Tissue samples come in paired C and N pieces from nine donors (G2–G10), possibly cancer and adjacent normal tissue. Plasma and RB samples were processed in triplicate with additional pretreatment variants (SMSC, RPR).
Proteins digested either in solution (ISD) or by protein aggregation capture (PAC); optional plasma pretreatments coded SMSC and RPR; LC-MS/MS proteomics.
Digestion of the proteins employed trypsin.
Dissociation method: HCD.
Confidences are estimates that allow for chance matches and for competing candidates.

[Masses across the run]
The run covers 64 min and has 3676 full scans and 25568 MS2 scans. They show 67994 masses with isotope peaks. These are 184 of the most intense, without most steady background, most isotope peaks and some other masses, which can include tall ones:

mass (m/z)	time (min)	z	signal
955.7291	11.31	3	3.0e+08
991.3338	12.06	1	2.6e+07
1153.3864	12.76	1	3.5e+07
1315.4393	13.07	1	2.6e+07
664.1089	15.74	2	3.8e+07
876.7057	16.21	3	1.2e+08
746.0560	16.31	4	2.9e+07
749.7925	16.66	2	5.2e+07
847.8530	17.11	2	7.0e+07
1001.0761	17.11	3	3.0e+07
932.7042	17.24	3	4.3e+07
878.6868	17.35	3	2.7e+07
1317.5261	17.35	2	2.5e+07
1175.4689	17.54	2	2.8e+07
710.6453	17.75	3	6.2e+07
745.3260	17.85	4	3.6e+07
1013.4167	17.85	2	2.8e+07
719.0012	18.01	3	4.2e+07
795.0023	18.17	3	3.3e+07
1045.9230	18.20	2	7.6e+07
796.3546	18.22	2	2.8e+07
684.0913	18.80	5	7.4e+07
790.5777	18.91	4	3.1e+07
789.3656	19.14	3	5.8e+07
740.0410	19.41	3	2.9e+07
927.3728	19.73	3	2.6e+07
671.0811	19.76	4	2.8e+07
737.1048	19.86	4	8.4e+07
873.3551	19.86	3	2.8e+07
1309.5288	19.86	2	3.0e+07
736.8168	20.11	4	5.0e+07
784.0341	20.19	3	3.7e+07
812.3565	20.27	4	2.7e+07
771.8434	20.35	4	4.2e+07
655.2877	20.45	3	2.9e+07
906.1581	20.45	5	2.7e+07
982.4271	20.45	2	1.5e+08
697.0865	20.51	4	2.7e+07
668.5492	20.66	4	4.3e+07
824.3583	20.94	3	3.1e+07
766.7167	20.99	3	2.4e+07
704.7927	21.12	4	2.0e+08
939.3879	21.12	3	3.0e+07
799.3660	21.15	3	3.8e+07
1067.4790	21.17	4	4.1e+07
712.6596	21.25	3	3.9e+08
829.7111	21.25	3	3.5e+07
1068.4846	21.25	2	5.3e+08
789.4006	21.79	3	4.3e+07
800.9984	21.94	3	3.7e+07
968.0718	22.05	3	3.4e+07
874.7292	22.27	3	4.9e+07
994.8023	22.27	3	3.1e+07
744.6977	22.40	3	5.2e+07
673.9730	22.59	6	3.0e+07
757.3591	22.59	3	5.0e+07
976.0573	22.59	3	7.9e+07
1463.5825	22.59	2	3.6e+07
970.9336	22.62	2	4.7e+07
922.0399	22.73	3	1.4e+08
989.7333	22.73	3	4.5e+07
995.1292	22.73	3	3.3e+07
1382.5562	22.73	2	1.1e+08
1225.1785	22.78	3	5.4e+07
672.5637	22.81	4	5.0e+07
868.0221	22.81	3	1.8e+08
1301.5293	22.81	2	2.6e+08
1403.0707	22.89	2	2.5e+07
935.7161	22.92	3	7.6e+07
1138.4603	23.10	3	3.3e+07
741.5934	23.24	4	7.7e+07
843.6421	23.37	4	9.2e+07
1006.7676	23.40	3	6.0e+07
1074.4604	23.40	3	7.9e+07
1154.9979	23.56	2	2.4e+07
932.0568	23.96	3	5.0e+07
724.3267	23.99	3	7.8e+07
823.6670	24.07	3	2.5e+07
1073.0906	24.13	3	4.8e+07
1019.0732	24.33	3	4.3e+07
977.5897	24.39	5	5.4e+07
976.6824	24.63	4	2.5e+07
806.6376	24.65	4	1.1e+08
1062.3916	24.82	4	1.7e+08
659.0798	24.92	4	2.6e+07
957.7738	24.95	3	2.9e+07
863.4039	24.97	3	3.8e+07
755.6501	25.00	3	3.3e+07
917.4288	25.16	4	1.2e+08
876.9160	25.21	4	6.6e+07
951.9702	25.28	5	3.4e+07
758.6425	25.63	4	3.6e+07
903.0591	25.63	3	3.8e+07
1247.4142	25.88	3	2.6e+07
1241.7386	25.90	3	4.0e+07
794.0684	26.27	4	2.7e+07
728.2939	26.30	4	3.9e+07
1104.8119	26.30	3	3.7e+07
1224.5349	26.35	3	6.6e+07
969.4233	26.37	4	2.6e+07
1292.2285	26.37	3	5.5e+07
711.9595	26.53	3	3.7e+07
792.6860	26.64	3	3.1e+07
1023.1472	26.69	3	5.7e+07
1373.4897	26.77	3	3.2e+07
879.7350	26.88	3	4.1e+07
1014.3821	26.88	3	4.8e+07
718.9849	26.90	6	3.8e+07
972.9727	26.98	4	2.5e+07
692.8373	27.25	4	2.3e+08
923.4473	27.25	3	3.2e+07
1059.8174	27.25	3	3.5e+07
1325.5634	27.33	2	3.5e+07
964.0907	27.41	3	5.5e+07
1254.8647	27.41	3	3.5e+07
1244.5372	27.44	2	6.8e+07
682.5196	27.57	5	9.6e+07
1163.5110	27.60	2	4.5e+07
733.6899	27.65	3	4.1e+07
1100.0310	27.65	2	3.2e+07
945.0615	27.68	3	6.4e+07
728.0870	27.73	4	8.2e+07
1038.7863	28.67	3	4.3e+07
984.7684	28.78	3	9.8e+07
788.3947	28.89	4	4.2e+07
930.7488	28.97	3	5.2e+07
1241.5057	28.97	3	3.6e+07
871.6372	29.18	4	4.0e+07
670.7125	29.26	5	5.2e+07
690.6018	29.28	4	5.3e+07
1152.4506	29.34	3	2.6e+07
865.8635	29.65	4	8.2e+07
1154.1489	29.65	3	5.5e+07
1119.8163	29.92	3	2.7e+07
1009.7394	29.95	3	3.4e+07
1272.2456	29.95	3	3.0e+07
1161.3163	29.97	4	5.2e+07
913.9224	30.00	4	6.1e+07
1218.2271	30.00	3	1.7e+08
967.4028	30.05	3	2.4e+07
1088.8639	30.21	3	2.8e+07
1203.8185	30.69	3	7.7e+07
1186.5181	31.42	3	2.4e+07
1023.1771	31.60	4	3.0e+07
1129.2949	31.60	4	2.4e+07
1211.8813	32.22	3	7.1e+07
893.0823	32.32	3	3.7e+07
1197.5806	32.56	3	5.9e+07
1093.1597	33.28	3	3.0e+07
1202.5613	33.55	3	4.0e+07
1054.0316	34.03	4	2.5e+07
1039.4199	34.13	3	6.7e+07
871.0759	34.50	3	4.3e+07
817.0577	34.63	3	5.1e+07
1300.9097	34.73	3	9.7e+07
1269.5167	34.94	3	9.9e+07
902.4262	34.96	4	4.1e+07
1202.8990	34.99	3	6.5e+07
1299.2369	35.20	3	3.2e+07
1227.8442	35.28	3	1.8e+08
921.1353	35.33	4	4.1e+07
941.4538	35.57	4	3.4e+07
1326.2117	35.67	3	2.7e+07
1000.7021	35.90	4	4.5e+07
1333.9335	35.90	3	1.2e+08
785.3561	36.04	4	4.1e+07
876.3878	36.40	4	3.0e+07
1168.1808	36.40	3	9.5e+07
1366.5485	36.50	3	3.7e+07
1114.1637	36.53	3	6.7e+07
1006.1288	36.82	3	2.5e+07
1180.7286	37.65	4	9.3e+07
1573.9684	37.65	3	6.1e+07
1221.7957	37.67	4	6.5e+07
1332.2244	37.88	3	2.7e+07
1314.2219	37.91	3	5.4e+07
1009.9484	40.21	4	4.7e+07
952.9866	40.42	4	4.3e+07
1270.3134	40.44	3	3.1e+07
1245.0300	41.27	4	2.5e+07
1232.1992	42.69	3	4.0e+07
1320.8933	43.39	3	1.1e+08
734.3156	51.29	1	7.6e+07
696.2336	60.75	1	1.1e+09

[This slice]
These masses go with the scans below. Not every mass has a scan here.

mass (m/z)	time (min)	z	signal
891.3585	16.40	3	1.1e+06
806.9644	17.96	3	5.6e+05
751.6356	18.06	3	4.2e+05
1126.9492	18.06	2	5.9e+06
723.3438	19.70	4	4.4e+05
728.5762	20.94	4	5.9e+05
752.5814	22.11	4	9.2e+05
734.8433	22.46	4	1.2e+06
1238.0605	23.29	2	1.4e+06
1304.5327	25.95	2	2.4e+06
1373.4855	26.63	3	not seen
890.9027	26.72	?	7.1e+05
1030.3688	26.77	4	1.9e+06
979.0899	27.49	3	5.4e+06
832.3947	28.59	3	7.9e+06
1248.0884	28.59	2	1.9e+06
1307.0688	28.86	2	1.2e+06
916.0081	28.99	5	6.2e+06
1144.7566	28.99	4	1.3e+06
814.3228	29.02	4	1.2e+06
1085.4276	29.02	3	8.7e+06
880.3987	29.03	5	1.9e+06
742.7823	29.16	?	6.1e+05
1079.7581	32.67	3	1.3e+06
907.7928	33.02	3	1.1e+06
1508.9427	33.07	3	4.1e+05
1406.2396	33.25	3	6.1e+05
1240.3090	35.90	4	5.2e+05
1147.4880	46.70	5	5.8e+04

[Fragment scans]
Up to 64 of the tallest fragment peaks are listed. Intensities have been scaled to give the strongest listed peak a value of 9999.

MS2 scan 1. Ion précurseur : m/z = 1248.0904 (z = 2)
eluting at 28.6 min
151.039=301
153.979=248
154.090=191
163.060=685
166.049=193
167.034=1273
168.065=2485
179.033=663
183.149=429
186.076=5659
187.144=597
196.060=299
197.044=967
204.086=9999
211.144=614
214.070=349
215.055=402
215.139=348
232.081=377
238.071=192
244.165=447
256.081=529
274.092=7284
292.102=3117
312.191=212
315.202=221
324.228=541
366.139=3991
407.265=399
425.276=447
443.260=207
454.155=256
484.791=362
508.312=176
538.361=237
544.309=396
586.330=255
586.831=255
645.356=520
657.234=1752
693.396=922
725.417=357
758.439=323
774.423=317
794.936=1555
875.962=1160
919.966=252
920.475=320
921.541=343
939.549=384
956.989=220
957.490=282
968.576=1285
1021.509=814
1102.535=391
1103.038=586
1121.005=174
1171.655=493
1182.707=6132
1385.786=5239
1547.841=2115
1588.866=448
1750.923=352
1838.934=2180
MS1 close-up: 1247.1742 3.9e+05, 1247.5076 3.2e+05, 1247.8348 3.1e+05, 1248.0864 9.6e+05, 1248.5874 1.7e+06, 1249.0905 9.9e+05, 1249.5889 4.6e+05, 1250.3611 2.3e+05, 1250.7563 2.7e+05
Interpreted peaks:
* 168.065 = ox HexNAc-2H2O
* 183.149 = internal LP-CO
* 186.076 = ox HexNAc-H2O
* 187.144 = a2
* 204.086 = ox HexNAc
* 211.144 = internal LP
* 215.139 = b2
* 244.165 = y2
* 274.092 = ox NeuAc-H2O
* 292.102 = ox NeuAc
* 312.191 = b3
* 315.202 = y3
* 324.228 = internal LPI
* 366.139 = ox HexHexNAc
* 407.265 = b4-H2O
* 425.276 = b4
* 443.260 = y4
* 484.791 = y9^2
* 538.361 = b5
* 544.309 = y5
* 645.356 = y6
* 657.234 = ox HexHexNAcNeuAc
* 693.396 = Y1^2
* 758.439 = y7
* 921.541 = b9-H2O
* 939.549 = b9
* 968.576 = y9
* 1182.707 = Y0
* 1385.786 = Y1
Sequence: TLPILTTQAPK, carrying O-linked sugar of composition HexNAc2Hex2NeuAc2 (+1312.455 Da) at an undetermined site - high, 90%

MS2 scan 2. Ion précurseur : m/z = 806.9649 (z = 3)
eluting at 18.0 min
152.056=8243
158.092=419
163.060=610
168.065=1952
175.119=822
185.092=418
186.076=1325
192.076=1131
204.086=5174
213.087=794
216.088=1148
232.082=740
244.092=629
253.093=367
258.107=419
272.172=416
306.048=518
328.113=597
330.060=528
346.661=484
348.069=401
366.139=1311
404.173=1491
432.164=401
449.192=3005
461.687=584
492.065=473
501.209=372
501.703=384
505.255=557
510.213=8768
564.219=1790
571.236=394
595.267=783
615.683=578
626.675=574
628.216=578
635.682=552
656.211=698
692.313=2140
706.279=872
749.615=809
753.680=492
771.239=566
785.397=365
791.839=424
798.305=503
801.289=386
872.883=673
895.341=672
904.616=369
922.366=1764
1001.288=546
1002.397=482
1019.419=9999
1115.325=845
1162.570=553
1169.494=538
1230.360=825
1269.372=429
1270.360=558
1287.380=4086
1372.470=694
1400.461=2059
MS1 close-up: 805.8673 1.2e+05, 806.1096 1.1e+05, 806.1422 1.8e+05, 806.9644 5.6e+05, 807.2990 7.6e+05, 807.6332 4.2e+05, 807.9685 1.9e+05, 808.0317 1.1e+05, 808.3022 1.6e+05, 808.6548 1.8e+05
Interpreted peaks:
* 158.092 = y1-NH3
* 175.119 = y1
* 185.092 = internal PD-CO
* 213.087 = internal PD
* 244.092 = b3
* 253.093 = internal DH
* 328.113 = internal PDD
* 346.661 = y5^2
* 404.173 = y6^2
* 432.164 = y3-NH3
* 449.192 = y3
* 461.687 = y7^2
* 501.209 = y8-H2O^2
* 501.703 = y8-NH3^2
* 510.213 = y8^2
* 564.219 = y4
* 571.236 = internal PDDKD
* 595.267 = y10^2
* 615.683 = b11^2
* 628.216 = a6
* 635.682 = b12-NH3^2
* 656.211 = b6
* 692.313 = y5
* 749.615 = y19^3
* 771.239 = b7
* 801.289 = p-NH3^3
* 922.366 = y7
* 1001.288 = b9
* 1002.397 = y8-NH3
* 1019.419 = y8
* 1115.325 = b10
* 1230.360 = b11
* 1269.372 = b12-H2O
* 1270.360 = b12-NH3
* 1287.380 = b12
* 1372.470 = a13
* 1400.461 = b13
Sequence: GDAC(cam)DHDDDNDGIPDDKDNC(cam)R - very high, 99%

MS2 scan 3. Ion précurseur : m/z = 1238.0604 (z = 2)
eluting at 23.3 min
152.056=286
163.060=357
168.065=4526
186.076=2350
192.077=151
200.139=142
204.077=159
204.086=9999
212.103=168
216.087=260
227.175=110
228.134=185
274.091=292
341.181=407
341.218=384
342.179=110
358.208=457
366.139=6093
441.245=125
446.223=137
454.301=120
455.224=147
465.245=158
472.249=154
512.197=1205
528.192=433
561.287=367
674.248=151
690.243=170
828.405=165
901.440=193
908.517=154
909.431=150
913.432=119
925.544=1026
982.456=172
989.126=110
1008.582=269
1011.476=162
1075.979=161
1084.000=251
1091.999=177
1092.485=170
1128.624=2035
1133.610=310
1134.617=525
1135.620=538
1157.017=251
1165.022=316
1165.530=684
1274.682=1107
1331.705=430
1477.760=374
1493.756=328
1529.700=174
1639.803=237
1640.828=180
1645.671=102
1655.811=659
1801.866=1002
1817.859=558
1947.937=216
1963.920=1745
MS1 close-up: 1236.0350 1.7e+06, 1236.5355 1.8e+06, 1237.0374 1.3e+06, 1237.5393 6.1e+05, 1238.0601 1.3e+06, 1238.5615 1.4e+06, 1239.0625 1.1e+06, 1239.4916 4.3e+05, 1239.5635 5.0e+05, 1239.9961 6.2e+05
Interpreted peaks:
* 168.065 = ox HexNAc-2H2O
* 186.076 = ox HexNAc-H2O
* 200.139 = internal LN-CO
* 204.086 = ox HexNAc
* 212.103 = internal NP
* 227.175 = b2
* 228.134 = internal LN
* 341.181 = y3-NH3
* 341.218 = b3
* 342.179 = internal NIN
* 358.208 = y3
* 366.139 = ox HexHexNAc
* 454.301 = b4
* 455.224 = y4-NH3
* 472.249 = y4
* 512.197 = ox HexHexNAcFuc
* 528.192 = ox Hex2HexNAc
* 828.405 = Y4^2
* 909.431 = Y5^2
* 925.544 = Y0
* 1128.624 = Y1
* 1274.682 = Y1+Fuc
* 1331.705 = Y2
* 1477.760 = Y2+Fuc
* 1493.756 = Y3
* 1655.811 = Y4
* 1817.859 = Y5
Sequence: LLNINPNK plus an N-glycan near 1550 Da; its composition is open - high, 90%

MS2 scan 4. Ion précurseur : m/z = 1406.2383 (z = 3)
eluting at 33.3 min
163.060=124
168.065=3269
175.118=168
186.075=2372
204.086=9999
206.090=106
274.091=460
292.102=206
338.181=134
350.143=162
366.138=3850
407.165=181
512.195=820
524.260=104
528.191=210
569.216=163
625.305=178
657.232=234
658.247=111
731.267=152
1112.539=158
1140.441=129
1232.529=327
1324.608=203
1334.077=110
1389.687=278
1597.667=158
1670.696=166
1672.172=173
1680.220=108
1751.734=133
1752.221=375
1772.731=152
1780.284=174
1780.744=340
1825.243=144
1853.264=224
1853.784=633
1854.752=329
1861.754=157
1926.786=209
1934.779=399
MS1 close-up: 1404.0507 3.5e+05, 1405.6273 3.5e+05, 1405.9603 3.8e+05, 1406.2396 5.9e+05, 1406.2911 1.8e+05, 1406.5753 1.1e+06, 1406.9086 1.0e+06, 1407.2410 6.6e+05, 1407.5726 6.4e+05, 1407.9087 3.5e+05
Interpreted peaks:
* 168.065 = ox HexNAc-2H2O
* 175.118 = y1
* 186.075 = ox HexNAc-H2O
* 204.086 = ox HexNAc
* 338.181 = y2
* 366.138 = ox HexHexNAc
* 512.195 = ox HexHexNAcFuc
* 524.260 = y3
* 528.191 = ox Hex2HexNAc
* 625.305 = y4
* 1140.441 = b10
* 1232.529 = Y1^2
* 1334.077 = Y2^2
Sequence: LGDC(cam)ISEDSYPDGNITWYR with an N-glycan of about 1956 Da, composition not settled - high, 90%

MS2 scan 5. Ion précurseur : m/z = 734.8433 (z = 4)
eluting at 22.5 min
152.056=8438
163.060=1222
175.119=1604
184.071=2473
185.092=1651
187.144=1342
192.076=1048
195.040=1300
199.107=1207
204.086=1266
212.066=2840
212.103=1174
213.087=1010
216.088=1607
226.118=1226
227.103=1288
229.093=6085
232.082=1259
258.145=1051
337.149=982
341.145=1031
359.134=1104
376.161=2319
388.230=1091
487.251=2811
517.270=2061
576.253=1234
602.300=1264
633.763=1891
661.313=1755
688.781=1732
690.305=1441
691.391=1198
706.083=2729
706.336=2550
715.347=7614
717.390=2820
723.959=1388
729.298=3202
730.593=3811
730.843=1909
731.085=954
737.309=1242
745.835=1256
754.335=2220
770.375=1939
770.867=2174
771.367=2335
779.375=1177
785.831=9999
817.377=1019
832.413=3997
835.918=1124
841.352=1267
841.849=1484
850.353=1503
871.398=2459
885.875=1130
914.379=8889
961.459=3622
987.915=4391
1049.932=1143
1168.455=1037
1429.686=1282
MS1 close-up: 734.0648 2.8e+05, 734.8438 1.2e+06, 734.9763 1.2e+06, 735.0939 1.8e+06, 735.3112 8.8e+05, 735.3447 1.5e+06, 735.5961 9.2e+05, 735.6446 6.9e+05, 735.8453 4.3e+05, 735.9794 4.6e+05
Interpreted peaks:
* 175.119 = y1
* 185.092 = a2
* 213.087 = b2
* 341.145 = internal PEN
* 388.230 = y3
* 517.270 = y4
* 602.300 = y10^2
* 633.763 = b11^2
* 690.305 = b12^2
* 706.083 = y24^4
* 706.336 = y12-H2O^2
* 715.347 = y12^2
* 717.390 = y6
* 754.335 = b13^2
* 770.375 = y13-H2O^2
* 770.867 = y13-NH3^2
* 771.367 = y13-NH3^2 M+1
* 779.375 = y13^2
* 832.413 = y7
* 835.918 = y14^2
* 961.459 = y8
* 1429.686 = y12
Sequence: DPTQHKEDEGEIQPENKEDSIENVR - high, 90%

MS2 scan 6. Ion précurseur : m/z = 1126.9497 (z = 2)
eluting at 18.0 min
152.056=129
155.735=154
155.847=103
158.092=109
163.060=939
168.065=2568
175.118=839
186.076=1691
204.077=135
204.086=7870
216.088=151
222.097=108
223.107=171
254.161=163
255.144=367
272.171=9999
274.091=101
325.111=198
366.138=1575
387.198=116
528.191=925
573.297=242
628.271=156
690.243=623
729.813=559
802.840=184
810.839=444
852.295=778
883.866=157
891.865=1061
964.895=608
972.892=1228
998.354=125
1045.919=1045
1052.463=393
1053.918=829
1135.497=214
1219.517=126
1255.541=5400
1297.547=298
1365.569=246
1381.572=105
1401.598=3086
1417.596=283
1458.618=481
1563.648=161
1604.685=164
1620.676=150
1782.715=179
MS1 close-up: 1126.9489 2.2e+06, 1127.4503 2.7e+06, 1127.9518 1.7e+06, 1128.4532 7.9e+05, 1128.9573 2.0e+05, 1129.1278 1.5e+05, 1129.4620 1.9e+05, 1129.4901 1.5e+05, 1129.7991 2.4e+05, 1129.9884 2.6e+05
Interpreted peaks:
* 158.092 = y1-NH3
* 168.065 = ox HexNAc-2H2O
* 175.118 = y1
* 186.076 = ox HexNAc-H2O
* 204.086 = ox HexNAc
* 223.107 = a2
* 254.161 = y2-H2O
* 255.144 = y2-NH3
* 272.171 = y2
* 366.138 = ox HexHexNAc
* 387.198 = y3
* 528.191 = ox Hex2HexNAc
* 573.297 = y5
* 628.271 = Y1^2
* 729.813 = Y2^2
* 802.840 = Y2+Fuc^2
* 810.839 = Y3^2
* 891.865 = Y4^2
* 972.892 = Y5^2
* 1052.463 = Y0
* 1255.541 = Y1
* 1401.598 = Y1+Fuc
* 1458.618 = Y2
* 1604.685 = Y2+Fuc
* 1620.676 = Y3
* 1782.715 = Y4
Sequence: SYN(HexNAc2Hex4Fuc1)DSVDPR - high, 90%

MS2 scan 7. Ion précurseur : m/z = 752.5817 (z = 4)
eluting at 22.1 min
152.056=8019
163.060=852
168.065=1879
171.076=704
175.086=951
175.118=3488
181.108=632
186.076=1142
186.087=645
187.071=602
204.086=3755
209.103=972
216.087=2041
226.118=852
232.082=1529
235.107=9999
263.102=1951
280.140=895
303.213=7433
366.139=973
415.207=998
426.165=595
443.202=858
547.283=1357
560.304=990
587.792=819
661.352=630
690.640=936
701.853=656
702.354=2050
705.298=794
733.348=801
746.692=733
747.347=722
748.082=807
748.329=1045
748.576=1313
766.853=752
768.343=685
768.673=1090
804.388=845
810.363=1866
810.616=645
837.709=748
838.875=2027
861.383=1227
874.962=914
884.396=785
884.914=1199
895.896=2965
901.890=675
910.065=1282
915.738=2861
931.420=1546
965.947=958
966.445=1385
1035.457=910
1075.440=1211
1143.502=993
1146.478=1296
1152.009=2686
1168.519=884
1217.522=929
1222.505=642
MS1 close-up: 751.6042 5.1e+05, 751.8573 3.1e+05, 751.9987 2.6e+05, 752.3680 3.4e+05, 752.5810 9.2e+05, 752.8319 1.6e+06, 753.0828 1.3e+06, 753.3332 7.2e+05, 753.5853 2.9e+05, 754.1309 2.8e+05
Interpreted peaks:
* 175.118 = y1
* 181.108 = internal AH-CO
* 186.087 = internal AN
* 187.071 = internal AD
* 209.103 = internal AH
* 235.107 = a2
* 263.102 = b2
* 280.140 = internal AAH
* 303.213 = y2
* 426.165 = b3
* 443.202 = internal YAAH
* 547.283 = y4
* 587.792 = y10^2
* 705.298 = b6
* 733.348 = y6
* 748.082 = p-H2O^4
* 748.329 = p-NH3^4
* 748.576 = p-NH3^4 M+1
* 766.853 = y13^2
* 768.343 = y22^3
* 768.673 = y22^3 M+1
* 810.363 = y14^2
* 837.709 = y24^3
* 838.875 = y15^2
* 861.383 = y25^3
* 895.896 = y16^2
* 915.738 = y26^3
* 931.420 = y17^2
* 1075.440 = b10
* 1143.502 = y22-NH3^2
* 1146.478 = b11
* 1152.009 = y22^2
* 1217.522 = b12
* 1222.505 = b24-NH3^2
Sequence: DFYAAHPSADAANGSNEDRGEVADEDKR - very high, 99%

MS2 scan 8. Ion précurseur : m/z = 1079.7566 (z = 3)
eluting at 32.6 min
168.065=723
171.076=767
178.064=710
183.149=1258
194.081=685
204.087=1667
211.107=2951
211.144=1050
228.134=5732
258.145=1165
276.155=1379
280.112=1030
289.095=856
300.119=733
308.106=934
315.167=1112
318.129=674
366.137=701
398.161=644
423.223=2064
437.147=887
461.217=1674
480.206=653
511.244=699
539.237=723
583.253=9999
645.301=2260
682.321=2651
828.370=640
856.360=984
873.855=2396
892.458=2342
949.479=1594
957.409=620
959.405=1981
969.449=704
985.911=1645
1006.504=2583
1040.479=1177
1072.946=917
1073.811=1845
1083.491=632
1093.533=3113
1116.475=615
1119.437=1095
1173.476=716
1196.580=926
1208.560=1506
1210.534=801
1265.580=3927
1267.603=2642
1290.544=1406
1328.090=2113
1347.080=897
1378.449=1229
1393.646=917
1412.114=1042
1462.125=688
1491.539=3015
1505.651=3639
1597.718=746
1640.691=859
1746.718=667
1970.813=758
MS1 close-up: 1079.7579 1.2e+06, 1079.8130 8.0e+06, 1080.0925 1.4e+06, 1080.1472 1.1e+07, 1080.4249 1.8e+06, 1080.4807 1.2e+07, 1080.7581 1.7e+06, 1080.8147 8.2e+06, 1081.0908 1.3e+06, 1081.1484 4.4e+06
Interpreted peaks:
* 461.217 = y4
* 480.206 = y9^2
* 645.301 = y6
* 873.855 = y15^2
* 959.405 = y9
* 985.911 = y17^2
* 1119.437 = y10
* 1378.449 = b11
* 1491.539 = b12
* 1970.813 = y17
Sequence: C(cam)NVC(cam)EC(cam)HSGYQ(-nh3)LPLC(cam)QEC(cam)PGC(cam)PSPC(cam)GK - very low, 20%; C(cam)N(-nh3)VC(cam)EC(cam)HSGYQLPLC(cam)QEC(cam)PGC(cam)PSPC(cam)GK - very low, 15%

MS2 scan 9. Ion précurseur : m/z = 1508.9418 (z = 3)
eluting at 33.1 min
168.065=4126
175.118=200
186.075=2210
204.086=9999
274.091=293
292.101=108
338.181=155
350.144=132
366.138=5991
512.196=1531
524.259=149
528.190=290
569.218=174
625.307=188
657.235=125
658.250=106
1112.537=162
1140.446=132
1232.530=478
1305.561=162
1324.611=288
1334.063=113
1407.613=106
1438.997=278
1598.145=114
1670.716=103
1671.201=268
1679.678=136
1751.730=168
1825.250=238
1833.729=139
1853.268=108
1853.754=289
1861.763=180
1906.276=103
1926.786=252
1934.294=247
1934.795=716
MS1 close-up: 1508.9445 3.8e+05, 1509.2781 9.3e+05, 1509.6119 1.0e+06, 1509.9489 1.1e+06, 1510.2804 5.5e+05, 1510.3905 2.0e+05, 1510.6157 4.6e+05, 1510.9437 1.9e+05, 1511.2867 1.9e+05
Interpreted peaks:
* 168.065 = ox HexNAc-2H2O
* 175.118 = y1
* 186.075 = ox HexNAc-H2O
* 204.086 = ox HexNAc
* 274.091 = ox NeuAc-H2O
* 292.101 = ox NeuAc
* 338.181 = y2
* 366.138 = ox HexHexNAc
* 512.196 = ox HexHexNAcFuc
* 524.259 = y3
* 528.190 = ox Hex2HexNAc
* 625.307 = y4
* 657.235 = ox HexHexNAcNeuAc
* 1140.446 = b10
* 1232.530 = Y1^2
* 1305.561 = Y1+Fuc^2
* 1334.063 = Y2^2
Sequence: LGDC(cam)ISEDSYPDGN(HexNAc5Hex5Fuc1NeuAc1)ITWYR at M+1 - high, 90%

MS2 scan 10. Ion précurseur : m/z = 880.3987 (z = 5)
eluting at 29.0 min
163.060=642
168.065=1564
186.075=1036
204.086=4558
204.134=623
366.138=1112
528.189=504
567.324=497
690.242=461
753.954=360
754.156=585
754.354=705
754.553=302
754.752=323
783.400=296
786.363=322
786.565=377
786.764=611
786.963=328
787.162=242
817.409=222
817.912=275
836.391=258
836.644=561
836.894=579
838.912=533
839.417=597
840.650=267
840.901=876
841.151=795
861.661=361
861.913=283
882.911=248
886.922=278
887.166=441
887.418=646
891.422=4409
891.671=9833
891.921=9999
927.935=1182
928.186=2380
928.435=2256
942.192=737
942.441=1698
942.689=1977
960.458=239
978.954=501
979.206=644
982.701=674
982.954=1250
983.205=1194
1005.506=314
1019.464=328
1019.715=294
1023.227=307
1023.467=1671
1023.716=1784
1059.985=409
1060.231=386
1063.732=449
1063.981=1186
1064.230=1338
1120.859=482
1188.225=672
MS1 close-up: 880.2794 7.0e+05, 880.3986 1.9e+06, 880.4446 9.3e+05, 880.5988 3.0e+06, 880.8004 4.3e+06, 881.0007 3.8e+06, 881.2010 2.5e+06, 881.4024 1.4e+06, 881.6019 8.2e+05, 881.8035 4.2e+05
Interpreted peaks: none
Sequence: unidentified

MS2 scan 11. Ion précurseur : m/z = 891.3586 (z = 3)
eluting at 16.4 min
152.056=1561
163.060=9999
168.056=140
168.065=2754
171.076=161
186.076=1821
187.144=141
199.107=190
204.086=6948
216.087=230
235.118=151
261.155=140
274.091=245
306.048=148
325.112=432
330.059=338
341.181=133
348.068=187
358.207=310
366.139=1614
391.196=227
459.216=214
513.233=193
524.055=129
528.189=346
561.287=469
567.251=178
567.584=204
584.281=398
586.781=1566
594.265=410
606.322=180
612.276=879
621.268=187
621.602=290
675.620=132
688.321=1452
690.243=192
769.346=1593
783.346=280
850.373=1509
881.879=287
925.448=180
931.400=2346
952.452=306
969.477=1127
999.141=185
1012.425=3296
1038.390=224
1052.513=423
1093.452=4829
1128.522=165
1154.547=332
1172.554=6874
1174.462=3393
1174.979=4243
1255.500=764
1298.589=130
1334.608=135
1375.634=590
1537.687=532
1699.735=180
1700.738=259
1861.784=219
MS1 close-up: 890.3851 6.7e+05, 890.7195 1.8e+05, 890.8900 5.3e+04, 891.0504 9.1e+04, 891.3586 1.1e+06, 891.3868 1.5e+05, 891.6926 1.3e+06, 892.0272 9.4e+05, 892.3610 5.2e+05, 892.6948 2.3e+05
Interpreted peaks:
* 168.065 = ox HexNAc-2H2O
* 186.076 = ox HexNAc-H2O
* 199.107 = b2
* 204.086 = ox HexNAc
* 235.118 = internal HP
* 261.155 = y2
* 341.181 = y3-NH3
* 358.207 = y3
* 366.139 = ox HexHexNAc
* 459.216 = Y2^3
* 513.233 = Y3^3
* 528.189 = ox Hex2HexNAc
* 567.251 = Y4^3
* 567.584 = Y4^3 M+1
* 584.281 = a5
* 586.781 = Y1^2
* 594.265 = b5-H2O
* 612.276 = b5
* 621.268 = Y5^3
* 621.602 = Y5^3 M+1
* 688.321 = Y2^2
* 769.346 = Y3^2
* 850.373 = Y4^2
* 931.400 = Y5^2
* 969.477 = Y0
* 1172.554 = Y1
* 1375.634 = Y2
* 1537.687 = Y3
* 1699.735 = Y4
* 1700.738 = Y4 M+1
* 1861.784 = Y5
Sequence: TPEFHPNK, glycosylated (about 1703 Da of glycan, composition uncertain) - high, 90%

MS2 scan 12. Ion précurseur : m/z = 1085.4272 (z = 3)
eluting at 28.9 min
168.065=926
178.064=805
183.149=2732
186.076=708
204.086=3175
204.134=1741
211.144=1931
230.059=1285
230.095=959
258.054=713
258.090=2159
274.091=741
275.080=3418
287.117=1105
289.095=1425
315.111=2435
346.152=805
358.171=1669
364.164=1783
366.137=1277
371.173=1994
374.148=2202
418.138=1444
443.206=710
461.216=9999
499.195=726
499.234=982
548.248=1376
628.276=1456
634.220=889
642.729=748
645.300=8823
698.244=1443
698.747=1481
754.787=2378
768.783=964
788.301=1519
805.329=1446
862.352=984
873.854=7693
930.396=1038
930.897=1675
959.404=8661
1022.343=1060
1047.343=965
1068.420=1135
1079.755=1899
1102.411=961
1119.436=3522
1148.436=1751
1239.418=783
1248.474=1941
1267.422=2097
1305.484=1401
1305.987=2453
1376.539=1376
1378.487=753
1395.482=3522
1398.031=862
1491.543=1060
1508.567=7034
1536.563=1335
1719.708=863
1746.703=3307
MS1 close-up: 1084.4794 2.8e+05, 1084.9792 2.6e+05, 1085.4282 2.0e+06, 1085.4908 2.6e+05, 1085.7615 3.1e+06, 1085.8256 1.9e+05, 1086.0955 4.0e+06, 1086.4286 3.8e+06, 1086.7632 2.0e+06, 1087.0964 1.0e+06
Interpreted peaks:
* 183.149 = internal LP-CO
* 204.134 = y2
* 211.144 = internal LP
* 230.095 = internal C(cam)P-CO
* 258.054 = b2-NH3
* 258.090 = internal C(cam)P
* 275.080 = b2
* 289.095 = internal C(cam)Q
* 315.111 = internal C(cam)PG
* 346.152 = a3
* 364.164 = y3
* 371.173 = internal PLC(cam)
* 374.148 = b3
* 418.138 = internal C(cam)QE
* 443.206 = y4-H2O
* 461.216 = y4
* 499.195 = internal PGC(cam)PS
* 499.234 = internal PLC(cam)Q
* 548.248 = y5
* 628.276 = y6-NH3
* 634.220 = b10^2
* 645.300 = y6
* 698.244 = b11^2
* 698.747 = b11^2 M+1
* 754.787 = b12^2
* 768.783 = y13^2
* 788.301 = y7-NH3
* 805.329 = y7
* 862.352 = y8
* 873.854 = y15^2
* 930.396 = y16^2
* 930.897 = y16^2 M+1
* 959.404 = y9
* 1047.343 = b8
* 1068.420 = b17^2
* 1079.755 = p-NH3^3
* 1102.411 = y10-NH3
* 1119.436 = y10
* 1148.436 = b18^2
* 1248.474 = y11
* 1267.422 = b10
* 1305.484 = b21^2
* 1305.987 = b21^2 M+1
* 1376.539 = y12
* 1395.482 = b11
* 1491.543 = b12-NH3
* 1508.567 = b12
* 1536.563 = y13
* 1746.703 = y15
Sequence: C(cam)NVC(cam)EC(cam)HSGYQLPLC(cam)QEC(cam)PGC(cam)PSPC(cam)GK - very high, 99%

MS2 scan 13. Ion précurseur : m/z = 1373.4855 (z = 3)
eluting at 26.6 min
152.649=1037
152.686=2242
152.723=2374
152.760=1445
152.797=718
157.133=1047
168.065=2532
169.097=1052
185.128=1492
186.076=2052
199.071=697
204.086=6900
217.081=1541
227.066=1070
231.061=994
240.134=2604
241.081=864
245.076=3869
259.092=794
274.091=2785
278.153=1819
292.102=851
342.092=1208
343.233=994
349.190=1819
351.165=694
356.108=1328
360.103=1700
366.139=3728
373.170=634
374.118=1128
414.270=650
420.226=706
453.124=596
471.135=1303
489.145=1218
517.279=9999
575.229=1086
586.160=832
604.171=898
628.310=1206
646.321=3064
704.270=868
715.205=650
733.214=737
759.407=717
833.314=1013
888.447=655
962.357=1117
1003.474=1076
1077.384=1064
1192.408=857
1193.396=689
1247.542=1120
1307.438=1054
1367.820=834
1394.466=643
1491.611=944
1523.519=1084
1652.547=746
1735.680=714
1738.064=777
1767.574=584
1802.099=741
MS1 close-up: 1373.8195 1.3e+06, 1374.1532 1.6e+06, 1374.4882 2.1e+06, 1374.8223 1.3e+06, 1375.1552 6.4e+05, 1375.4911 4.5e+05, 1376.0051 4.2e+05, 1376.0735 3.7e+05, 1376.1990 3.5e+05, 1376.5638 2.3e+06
Interpreted peaks:
* 157.133 = a2
* 185.128 = b2
* 343.233 = y3
* 414.270 = y4
* 1367.820 = p-NH3^3
Sequence: LAADEDDDDDDEEDDDEDDDDDDFDDEEAEEKAPVK - low, 60%

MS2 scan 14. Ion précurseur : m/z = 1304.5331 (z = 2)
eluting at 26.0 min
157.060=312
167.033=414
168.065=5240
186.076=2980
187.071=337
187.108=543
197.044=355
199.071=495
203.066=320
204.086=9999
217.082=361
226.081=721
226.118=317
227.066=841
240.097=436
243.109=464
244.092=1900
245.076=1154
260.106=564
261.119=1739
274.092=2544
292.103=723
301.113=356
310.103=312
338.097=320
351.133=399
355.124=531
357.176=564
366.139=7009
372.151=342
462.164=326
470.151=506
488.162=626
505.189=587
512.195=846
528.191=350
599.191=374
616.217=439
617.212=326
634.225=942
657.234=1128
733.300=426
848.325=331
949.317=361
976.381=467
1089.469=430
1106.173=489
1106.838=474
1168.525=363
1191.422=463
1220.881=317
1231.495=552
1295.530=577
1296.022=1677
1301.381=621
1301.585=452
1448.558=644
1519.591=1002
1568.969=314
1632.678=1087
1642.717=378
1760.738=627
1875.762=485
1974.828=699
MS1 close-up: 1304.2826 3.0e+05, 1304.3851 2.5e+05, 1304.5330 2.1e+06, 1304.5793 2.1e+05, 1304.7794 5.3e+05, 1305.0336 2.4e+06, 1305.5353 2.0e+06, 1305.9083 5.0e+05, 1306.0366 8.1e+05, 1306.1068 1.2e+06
Interpreted peaks:
* 203.066 = b2
* 243.109 = y2-H2O
* 244.092 = y2-NH3
* 261.119 = y2
* 301.113 = internal QGD
* 357.176 = internal LQD
* 372.151 = y3-H2O
* 462.164 = b4
* 488.162 = y4-NH3
* 505.189 = y4
* 616.217 = y5-H2O
* 733.300 = y6
* 848.325 = y7
* 949.317 = b9
* 976.381 = y8
* 1089.469 = y9
* 1191.422 = b11
* 1231.495 = b22^2
* 1295.530 = p-H2O^2
* 1296.022 = p-NH3^2
* 1448.558 = b13
* 1519.591 = b14
* 1632.678 = b15
* 1642.717 = y14-NH3
* 1760.738 = b16
* 1875.762 = b17
* 1974.828 = b18
Sequence: SDMQGDGEEQNKEALQDVEDENQ - very high, 99%

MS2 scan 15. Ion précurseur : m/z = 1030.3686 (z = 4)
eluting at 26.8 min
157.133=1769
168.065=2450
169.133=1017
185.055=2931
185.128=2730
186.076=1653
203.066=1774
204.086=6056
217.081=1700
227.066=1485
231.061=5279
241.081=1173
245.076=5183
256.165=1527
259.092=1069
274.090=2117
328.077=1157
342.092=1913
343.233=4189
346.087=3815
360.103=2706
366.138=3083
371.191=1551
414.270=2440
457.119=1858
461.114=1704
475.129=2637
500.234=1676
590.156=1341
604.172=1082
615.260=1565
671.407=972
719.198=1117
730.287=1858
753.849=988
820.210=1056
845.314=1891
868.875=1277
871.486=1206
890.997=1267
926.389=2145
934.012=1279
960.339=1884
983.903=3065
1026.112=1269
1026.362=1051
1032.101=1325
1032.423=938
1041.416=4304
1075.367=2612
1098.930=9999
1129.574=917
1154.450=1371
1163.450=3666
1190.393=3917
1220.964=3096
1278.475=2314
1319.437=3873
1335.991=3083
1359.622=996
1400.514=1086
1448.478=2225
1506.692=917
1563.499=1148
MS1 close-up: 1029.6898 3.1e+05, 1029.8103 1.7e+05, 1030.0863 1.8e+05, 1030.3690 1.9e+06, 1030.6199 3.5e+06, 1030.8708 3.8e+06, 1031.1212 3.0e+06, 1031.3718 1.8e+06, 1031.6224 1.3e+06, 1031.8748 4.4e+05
Interpreted peaks:
* 157.133 = a2
* 185.128 = b2
* 203.066 = internal DD-CO
* 217.081 = internal DE-CO
* 227.066 = internal DE-H2O
* 231.061 = internal DD
* 241.081 = internal EE-H2O
* 245.076 = internal DE
* 256.165 = b3
* 259.092 = internal EE
* 342.092 = internal DED-H2O
* 343.233 = y3
* 346.087 = internal DDD
* 360.103 = internal DED
* 371.191 = b4
* 414.270 = y4
* 461.114 = internal DDDD
* 475.129 = internal DEDD
* 500.234 = b5
* 615.260 = b6
* 671.407 = y6
* 730.287 = b7
* 753.849 = y13^2
* 845.314 = b8
* 868.875 = y15^2
* 871.486 = y8
* 890.997 = y23^3
* 926.389 = y16^2
* 934.012 = y24^3
* 960.339 = b9
* 983.903 = y17^2
* 1026.112 = p-NH3^4
* 1026.362 = p-NH3^4 M+1
* 1041.416 = y18^2
* 1075.367 = b10
* 1098.930 = y19^2
* 1129.574 = y10
* 1154.450 = y20-H2O^2
* 1163.450 = y20^2
* 1190.393 = b11
* 1220.964 = y21^2
* 1278.475 = y22^2
* 1319.437 = b12
* 1335.991 = y23^2
* 1359.622 = y12
* 1400.514 = y24^2
* 1448.478 = b13
* 1506.692 = y13
* 1563.499 = b14
Sequence: LAADEDDDDDDEEDDDEDDDDDDFDDEEAEEKAPVK - very high, 99%

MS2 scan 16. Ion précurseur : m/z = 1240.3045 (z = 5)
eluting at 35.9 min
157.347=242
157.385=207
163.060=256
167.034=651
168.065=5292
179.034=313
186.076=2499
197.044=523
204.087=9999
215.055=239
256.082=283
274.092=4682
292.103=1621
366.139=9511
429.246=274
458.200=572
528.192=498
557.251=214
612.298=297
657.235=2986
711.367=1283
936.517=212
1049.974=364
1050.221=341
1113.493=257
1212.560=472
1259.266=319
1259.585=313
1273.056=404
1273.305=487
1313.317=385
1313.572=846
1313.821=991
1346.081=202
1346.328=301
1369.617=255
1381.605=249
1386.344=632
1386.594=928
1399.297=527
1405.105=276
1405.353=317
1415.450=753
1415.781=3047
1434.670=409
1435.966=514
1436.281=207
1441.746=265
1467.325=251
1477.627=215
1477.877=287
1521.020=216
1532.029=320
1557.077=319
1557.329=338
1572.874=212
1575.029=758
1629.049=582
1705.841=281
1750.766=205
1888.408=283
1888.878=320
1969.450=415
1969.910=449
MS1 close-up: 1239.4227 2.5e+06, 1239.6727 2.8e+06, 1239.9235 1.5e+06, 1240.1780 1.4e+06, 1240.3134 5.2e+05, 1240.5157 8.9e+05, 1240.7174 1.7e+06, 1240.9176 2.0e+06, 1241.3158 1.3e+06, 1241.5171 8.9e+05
Interpreted peaks: none
Sequence: not identified

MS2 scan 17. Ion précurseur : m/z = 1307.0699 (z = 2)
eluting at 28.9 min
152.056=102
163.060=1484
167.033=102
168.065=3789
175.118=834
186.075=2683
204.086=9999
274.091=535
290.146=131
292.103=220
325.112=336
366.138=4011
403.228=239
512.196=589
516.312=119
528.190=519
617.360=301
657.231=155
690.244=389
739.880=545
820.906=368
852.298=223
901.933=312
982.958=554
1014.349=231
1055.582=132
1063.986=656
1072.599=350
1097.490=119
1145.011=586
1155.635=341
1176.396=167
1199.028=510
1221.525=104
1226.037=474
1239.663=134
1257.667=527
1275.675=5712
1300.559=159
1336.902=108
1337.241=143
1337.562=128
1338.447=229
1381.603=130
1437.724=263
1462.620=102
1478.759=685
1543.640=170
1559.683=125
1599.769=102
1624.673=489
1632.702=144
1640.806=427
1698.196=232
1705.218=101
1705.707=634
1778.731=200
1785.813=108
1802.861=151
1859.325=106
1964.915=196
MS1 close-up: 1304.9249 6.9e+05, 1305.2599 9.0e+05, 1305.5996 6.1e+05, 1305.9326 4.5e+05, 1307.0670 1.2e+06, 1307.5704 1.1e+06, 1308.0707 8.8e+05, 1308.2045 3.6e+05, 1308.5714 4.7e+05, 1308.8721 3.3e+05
Interpreted peaks:
* 168.065 = ox HexNAc-2H2O
* 175.118 = y1
* 186.075 = ox HexNAc-H2O
* 204.086 = ox HexNAc
* 290.146 = y2
* 366.138 = ox HexHexNAc
* 403.228 = y3
* 516.312 = y4
* 528.190 = ox Hex2HexNAc
* 617.360 = y5
* 739.880 = Y2^2
* 820.906 = Y3^2
* 901.933 = Y4^2
* 982.958 = Y5^2
* 1072.599 = Y0
* 1275.675 = Y1
* 1478.759 = Y2
* 1640.806 = Y3
* 1802.861 = Y4
* 1964.915 = Y5
Sequence: EVNITIIDR plus an N-glycan near 1541 Da; its composition is open - high, 90%

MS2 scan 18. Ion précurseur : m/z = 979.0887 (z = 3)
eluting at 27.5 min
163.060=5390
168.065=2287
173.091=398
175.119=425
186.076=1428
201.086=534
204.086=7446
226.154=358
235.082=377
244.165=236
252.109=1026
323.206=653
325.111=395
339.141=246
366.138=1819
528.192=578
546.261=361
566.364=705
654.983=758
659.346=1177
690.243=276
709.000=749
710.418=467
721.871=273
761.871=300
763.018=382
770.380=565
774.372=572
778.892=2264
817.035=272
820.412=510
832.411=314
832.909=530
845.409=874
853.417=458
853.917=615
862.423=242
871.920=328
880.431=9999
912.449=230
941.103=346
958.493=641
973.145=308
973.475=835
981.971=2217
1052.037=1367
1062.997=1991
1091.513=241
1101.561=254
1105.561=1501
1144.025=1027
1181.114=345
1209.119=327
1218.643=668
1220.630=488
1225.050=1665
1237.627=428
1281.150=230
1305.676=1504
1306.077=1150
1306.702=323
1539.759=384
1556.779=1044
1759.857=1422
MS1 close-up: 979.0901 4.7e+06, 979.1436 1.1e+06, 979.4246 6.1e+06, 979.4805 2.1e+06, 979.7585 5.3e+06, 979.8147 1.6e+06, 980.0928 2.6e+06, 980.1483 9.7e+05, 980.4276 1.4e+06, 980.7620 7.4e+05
Interpreted peaks:
* 168.065 = ox HexNAc-2H2O
* 175.119 = y1
* 186.076 = ox HexNAc-H2O
* 204.086 = ox HexNAc
* 235.082 = b2-NH3
* 252.109 = b2
* 339.141 = b3
* 366.138 = ox HexHexNAc
* 528.192 = ox Hex2HexNAc
* 546.261 = y4
* 654.983 = Y2^3
* 659.346 = y5
* 709.000 = Y3^3
* 721.871 = y12^2
* 763.018 = Y4^3
* 774.372 = y6
* 778.892 = Y0^2
* 817.035 = Y5^3
* 845.409 = y7
* 880.431 = b8-H2O
* 958.493 = y8
* 981.971 = Y2^2
* 1062.997 = Y3^2
* 1105.561 = y9
* 1144.025 = Y4^2
* 1218.643 = y10
* 1225.050 = Y5^2
* 1305.676 = y11
* 1556.779 = Y0
* 1759.857 = Y1
Sequence: N(HexNAc2Hex6)HSIFLADINQER - high, 90%

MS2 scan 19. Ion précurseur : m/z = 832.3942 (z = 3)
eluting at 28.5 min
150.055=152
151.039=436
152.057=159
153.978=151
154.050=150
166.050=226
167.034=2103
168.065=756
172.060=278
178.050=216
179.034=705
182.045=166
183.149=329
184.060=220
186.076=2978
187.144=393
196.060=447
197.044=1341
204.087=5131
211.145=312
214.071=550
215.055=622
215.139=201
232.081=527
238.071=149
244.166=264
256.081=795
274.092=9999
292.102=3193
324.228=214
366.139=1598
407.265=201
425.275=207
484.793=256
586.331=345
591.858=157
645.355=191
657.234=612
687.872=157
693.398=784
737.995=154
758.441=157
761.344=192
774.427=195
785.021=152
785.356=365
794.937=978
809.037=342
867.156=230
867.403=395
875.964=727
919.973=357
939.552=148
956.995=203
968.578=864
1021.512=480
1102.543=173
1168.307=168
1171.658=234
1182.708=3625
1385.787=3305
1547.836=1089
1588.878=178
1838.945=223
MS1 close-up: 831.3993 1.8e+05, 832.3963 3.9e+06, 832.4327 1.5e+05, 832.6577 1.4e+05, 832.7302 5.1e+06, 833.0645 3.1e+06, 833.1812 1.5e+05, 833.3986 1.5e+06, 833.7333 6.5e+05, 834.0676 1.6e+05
Interpreted peaks:
* 168.065 = ox HexNAc-2H2O
* 183.149 = internal LP-CO
* 186.076 = ox HexNAc-H2O
* 187.144 = a2
* 204.087 = ox HexNAc
* 211.145 = internal LP
* 215.139 = b2
* 244.166 = y2
* 274.092 = ox NeuAc-H2O
* 292.102 = ox NeuAc
* 324.228 = internal LPI
* 366.139 = ox HexHexNAc
* 407.265 = b4-H2O
* 425.275 = b4
* 484.793 = y9^2
* 591.858 = Y0^2
* 645.355 = y6
* 657.234 = ox HexHexNAcNeuAc
* 693.398 = Y1^2
* 758.441 = y7
* 939.552 = b9
* 968.578 = y9
* 1182.708 = Y0
* 1385.787 = Y1
Sequence: TLPILTTQAPK + O-linked sugar of composition HexNAc2Hex2NeuAc2 (+1312.455 Da) (site open) - high, 90%

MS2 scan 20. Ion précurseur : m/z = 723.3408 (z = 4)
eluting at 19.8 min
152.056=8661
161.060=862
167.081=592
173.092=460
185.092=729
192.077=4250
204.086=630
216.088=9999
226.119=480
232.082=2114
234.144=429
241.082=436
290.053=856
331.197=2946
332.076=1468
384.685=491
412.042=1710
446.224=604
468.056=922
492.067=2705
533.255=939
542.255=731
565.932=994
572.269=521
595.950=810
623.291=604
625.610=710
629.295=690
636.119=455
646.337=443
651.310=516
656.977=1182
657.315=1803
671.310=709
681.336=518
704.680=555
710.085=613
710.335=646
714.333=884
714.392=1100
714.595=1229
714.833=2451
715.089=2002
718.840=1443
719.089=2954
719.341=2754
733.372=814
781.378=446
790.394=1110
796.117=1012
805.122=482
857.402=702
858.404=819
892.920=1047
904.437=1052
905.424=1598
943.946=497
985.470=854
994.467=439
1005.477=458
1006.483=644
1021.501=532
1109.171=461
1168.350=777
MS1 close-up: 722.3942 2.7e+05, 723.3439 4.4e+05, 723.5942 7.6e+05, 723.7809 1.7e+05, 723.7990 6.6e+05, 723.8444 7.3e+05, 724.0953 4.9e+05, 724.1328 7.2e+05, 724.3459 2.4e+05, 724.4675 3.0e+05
Interpreted peaks:
* 234.144 = y2
* 241.082 = b2-H2O
* 331.197 = y3
* 446.224 = y4
* 533.255 = y5
* 572.269 = b5
* 629.295 = b18^3
* 646.337 = y6
* 718.840 = p-H2O^4
* 719.089 = p-NH3^4
* 719.341 = p-NH3^4 M+1
* 733.372 = y7
* 781.378 = y16-H2O^2
* 790.394 = y8
* 857.402 = b16^2
* 892.920 = b17^2
* 904.437 = y9
* 1005.477 = y10
Sequence: EEGKQQEKPEGAETTAATTNGSLSDPSK - high, 90%

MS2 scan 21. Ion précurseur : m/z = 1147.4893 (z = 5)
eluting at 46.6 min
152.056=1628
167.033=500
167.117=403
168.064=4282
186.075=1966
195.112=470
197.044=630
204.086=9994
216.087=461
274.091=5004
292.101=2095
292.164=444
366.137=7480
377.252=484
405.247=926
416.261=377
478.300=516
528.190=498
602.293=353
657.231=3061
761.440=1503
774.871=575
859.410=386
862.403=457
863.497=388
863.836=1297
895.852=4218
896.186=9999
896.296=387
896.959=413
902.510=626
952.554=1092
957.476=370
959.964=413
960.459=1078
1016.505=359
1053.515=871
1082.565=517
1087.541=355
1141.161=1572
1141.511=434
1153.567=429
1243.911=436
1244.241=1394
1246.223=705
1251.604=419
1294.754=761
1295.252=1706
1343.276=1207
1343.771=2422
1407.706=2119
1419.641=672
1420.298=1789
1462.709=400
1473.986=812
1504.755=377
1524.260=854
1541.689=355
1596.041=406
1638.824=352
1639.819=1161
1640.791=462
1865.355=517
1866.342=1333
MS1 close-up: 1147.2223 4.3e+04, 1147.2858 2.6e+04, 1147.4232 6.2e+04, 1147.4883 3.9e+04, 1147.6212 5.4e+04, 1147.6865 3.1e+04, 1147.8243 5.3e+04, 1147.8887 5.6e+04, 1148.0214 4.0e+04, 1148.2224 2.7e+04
Interpreted peaks: none
Sequence: no peptide assigned

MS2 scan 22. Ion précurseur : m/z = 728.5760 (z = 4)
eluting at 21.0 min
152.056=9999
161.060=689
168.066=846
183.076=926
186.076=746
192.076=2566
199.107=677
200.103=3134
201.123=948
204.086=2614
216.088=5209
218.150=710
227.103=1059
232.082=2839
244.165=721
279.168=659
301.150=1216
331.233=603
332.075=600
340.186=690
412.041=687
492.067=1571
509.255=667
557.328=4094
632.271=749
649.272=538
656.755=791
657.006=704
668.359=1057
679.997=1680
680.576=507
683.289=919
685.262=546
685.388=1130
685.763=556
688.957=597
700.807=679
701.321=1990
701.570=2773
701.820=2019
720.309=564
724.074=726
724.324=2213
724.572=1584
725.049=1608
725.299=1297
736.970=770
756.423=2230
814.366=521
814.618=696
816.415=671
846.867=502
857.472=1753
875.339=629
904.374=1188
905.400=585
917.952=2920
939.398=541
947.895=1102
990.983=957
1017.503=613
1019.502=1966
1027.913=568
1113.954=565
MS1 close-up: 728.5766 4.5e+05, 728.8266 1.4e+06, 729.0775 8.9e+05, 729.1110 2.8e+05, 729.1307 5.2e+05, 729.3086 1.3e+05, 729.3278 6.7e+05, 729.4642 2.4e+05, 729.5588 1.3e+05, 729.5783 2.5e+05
Interpreted peaks:
* 183.076 = b2-NH3
* 200.103 = b2
* 201.123 = y2-NH3
* 218.150 = y2
* 279.168 = y5^2
* 301.150 = b3
* 331.233 = y3
* 340.186 = internal PEL
* 509.255 = y9^2
* 557.328 = y5
* 632.271 = b17^3
* 668.359 = y6-NH3
* 685.388 = y6
* 724.074 = p-H2O^4
* 724.324 = p-NH3^4
* 724.572 = p-NH3^4 M+1
* 756.423 = y7
* 846.867 = b15^2
* 857.472 = y8
* 904.374 = b16^2
* 947.895 = b17^2
* 1017.503 = y9
* 1027.913 = b18^2
* 1113.954 = b20^2
Sequence: AQTPENKPGHMEQDEDSC(cam)TAQPELAK - high, 90%

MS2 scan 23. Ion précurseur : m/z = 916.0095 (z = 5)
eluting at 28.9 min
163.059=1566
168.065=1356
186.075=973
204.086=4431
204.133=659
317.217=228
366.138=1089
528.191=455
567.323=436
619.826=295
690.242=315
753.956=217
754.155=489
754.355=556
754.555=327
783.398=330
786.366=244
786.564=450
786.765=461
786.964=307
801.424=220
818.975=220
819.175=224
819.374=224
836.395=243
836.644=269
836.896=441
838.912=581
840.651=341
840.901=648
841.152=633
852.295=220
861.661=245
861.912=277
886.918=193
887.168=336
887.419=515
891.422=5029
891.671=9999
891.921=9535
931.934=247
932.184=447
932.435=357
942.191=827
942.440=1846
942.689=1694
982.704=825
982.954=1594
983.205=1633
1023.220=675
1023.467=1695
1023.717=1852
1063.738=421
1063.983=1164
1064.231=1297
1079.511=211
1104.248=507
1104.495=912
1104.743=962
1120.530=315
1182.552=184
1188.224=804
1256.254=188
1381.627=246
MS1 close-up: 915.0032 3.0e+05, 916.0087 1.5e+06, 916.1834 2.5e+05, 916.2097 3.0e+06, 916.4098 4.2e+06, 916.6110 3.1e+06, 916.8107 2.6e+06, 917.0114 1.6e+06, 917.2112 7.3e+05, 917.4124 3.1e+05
Interpreted peaks:
* 168.065 = ox HexNAc-2H2O
* 186.075 = ox HexNAc-H2O
* 204.086 = ox HexNAc
* 204.133 = y2
* 317.217 = y3
* 366.138 = ox HexHexNAc
* 528.191 = ox Hex2HexNAc
* 567.323 = b5
* 619.826 = b11^2
* 753.956 = Y2^5
* 754.155 = Y2^5 M+1
* 754.355 = Y2^5 M+2
* 754.555 = Y2^5 M+3
* 783.398 = b7
* 786.366 = Y3^5
* 786.564 = Y3^5 M+1
* 786.765 = Y3^5 M+2
* 786.964 = Y3^5 M+3
* 801.424 = y7
* 838.912 = b15^2
* 840.651 = Y0^4
* 840.901 = Y0^4 M+1
* 841.152 = Y0^4 M+2
* 887.419 = b16-NH3^2
* 891.422 = Y1^4
* 891.671 = Y1^4 M+1
* 891.921 = Y1^4 M+2
* 942.191 = Y2^4
* 942.440 = Y2^4 M+1
* 942.689 = Y2^4 M+2
* 982.704 = Y3^4
* 982.954 = Y3^4 M+1
* 983.205 = Y3^4 M+2
* 1023.220 = Y4^4
* 1023.467 = Y4^4 M+1
* 1023.717 = Y4^4 M+2
* 1063.738 = Y5^4
* 1063.983 = Y5^4 M+1
* 1064.231 = Y5^4 M+2
* 1079.511 = y9
* 1120.530 = Y0^3
* 1188.224 = Y1^3
Sequence: VVRPDSELGERPPEDN(HexNAc2Hex5)QSFQYDHEAFLGK - high, 90%

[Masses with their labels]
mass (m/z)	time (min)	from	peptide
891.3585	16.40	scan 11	TPEFHPNK, glycosylated (about 1703 Da of glycan, composition uncertain)
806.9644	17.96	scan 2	GDAC(cam)DHDDDNDGIPDDKDNC(cam)R
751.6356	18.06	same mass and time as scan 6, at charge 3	SYN(HexNAc2Hex4Fuc1)DSVDPR
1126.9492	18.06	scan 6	SYN(HexNAc2Hex4Fuc1)DSVDPR
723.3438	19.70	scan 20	EEGKQQEKPEGAETTAATTNGSLSDPSK
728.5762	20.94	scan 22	AQTPENKPGHMEQDEDSC(cam)TAQPELAK
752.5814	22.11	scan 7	DFYAAHPSADAANGSNEDRGEVADEDKR
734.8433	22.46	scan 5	DPTQHKEDEGEIQPENKEDSIENVR
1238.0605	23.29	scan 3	LLNINPNK with an N-glycan of about 1550 Da, composition not settled
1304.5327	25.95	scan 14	SDMQGDGEEQNKEALQDVEDENQ
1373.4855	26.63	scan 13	LAADEDDDDDDEEDDDEDDDDDDFDDEEAEEKAPVK (uncertain)
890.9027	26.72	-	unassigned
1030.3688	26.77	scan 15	LAADEDDDDDDEEDDDEDDDDDDFDDEEAEEKAPVK
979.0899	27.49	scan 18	N(HexNAc2Hex6)HSIFLADINQER
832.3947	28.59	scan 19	TLPILTTQAPK with O-linked sugar of composition HexNAc2Hex2NeuAc2 (+1312.455 Da) (unlocalised)
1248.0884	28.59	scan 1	TLPILTTQAPK with O-linked sugar of composition HexNAc2Hex2NeuAc2 (+1312.455 Da); the site is not settled
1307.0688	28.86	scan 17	EVNITIIDR with an N-glycan of about 1541 Da, composition not settled
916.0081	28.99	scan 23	VVRPDSELGERPPEDN(HexNAc2Hex5)QSFQYDHEAFLGK
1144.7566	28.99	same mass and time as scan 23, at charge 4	VVRPDSELGERPPEDN(HexNAc2Hex5)QSFQYDHEAFLGK
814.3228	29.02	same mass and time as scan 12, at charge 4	C(cam)NVC(cam)EC(cam)HSGYQLPLC(cam)QEC(cam)PGC(cam)PSPC(cam)GK
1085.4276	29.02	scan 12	C(cam)NVC(cam)EC(cam)HSGYQLPLC(cam)QEC(cam)PGC(cam)PSPC(cam)GK
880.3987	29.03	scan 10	unassigned
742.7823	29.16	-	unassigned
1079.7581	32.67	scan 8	C(cam)NVC(cam)EC(cam)HSGYQ(-nh3)LPLC(cam)QEC(cam)PGC(cam)PSPC(cam)GK (only a guess)
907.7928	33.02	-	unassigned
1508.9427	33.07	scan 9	LGDC(cam)ISEDSYPDGN(HexNAc5Hex5Fuc1NeuAc1)ITWYR at M+1
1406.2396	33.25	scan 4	LGDC(cam)ISEDSYPDGNITWYR, glycosylated (about 1956 Da of glycan, composition uncertain)
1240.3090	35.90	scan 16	unassigned
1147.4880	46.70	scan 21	unassigned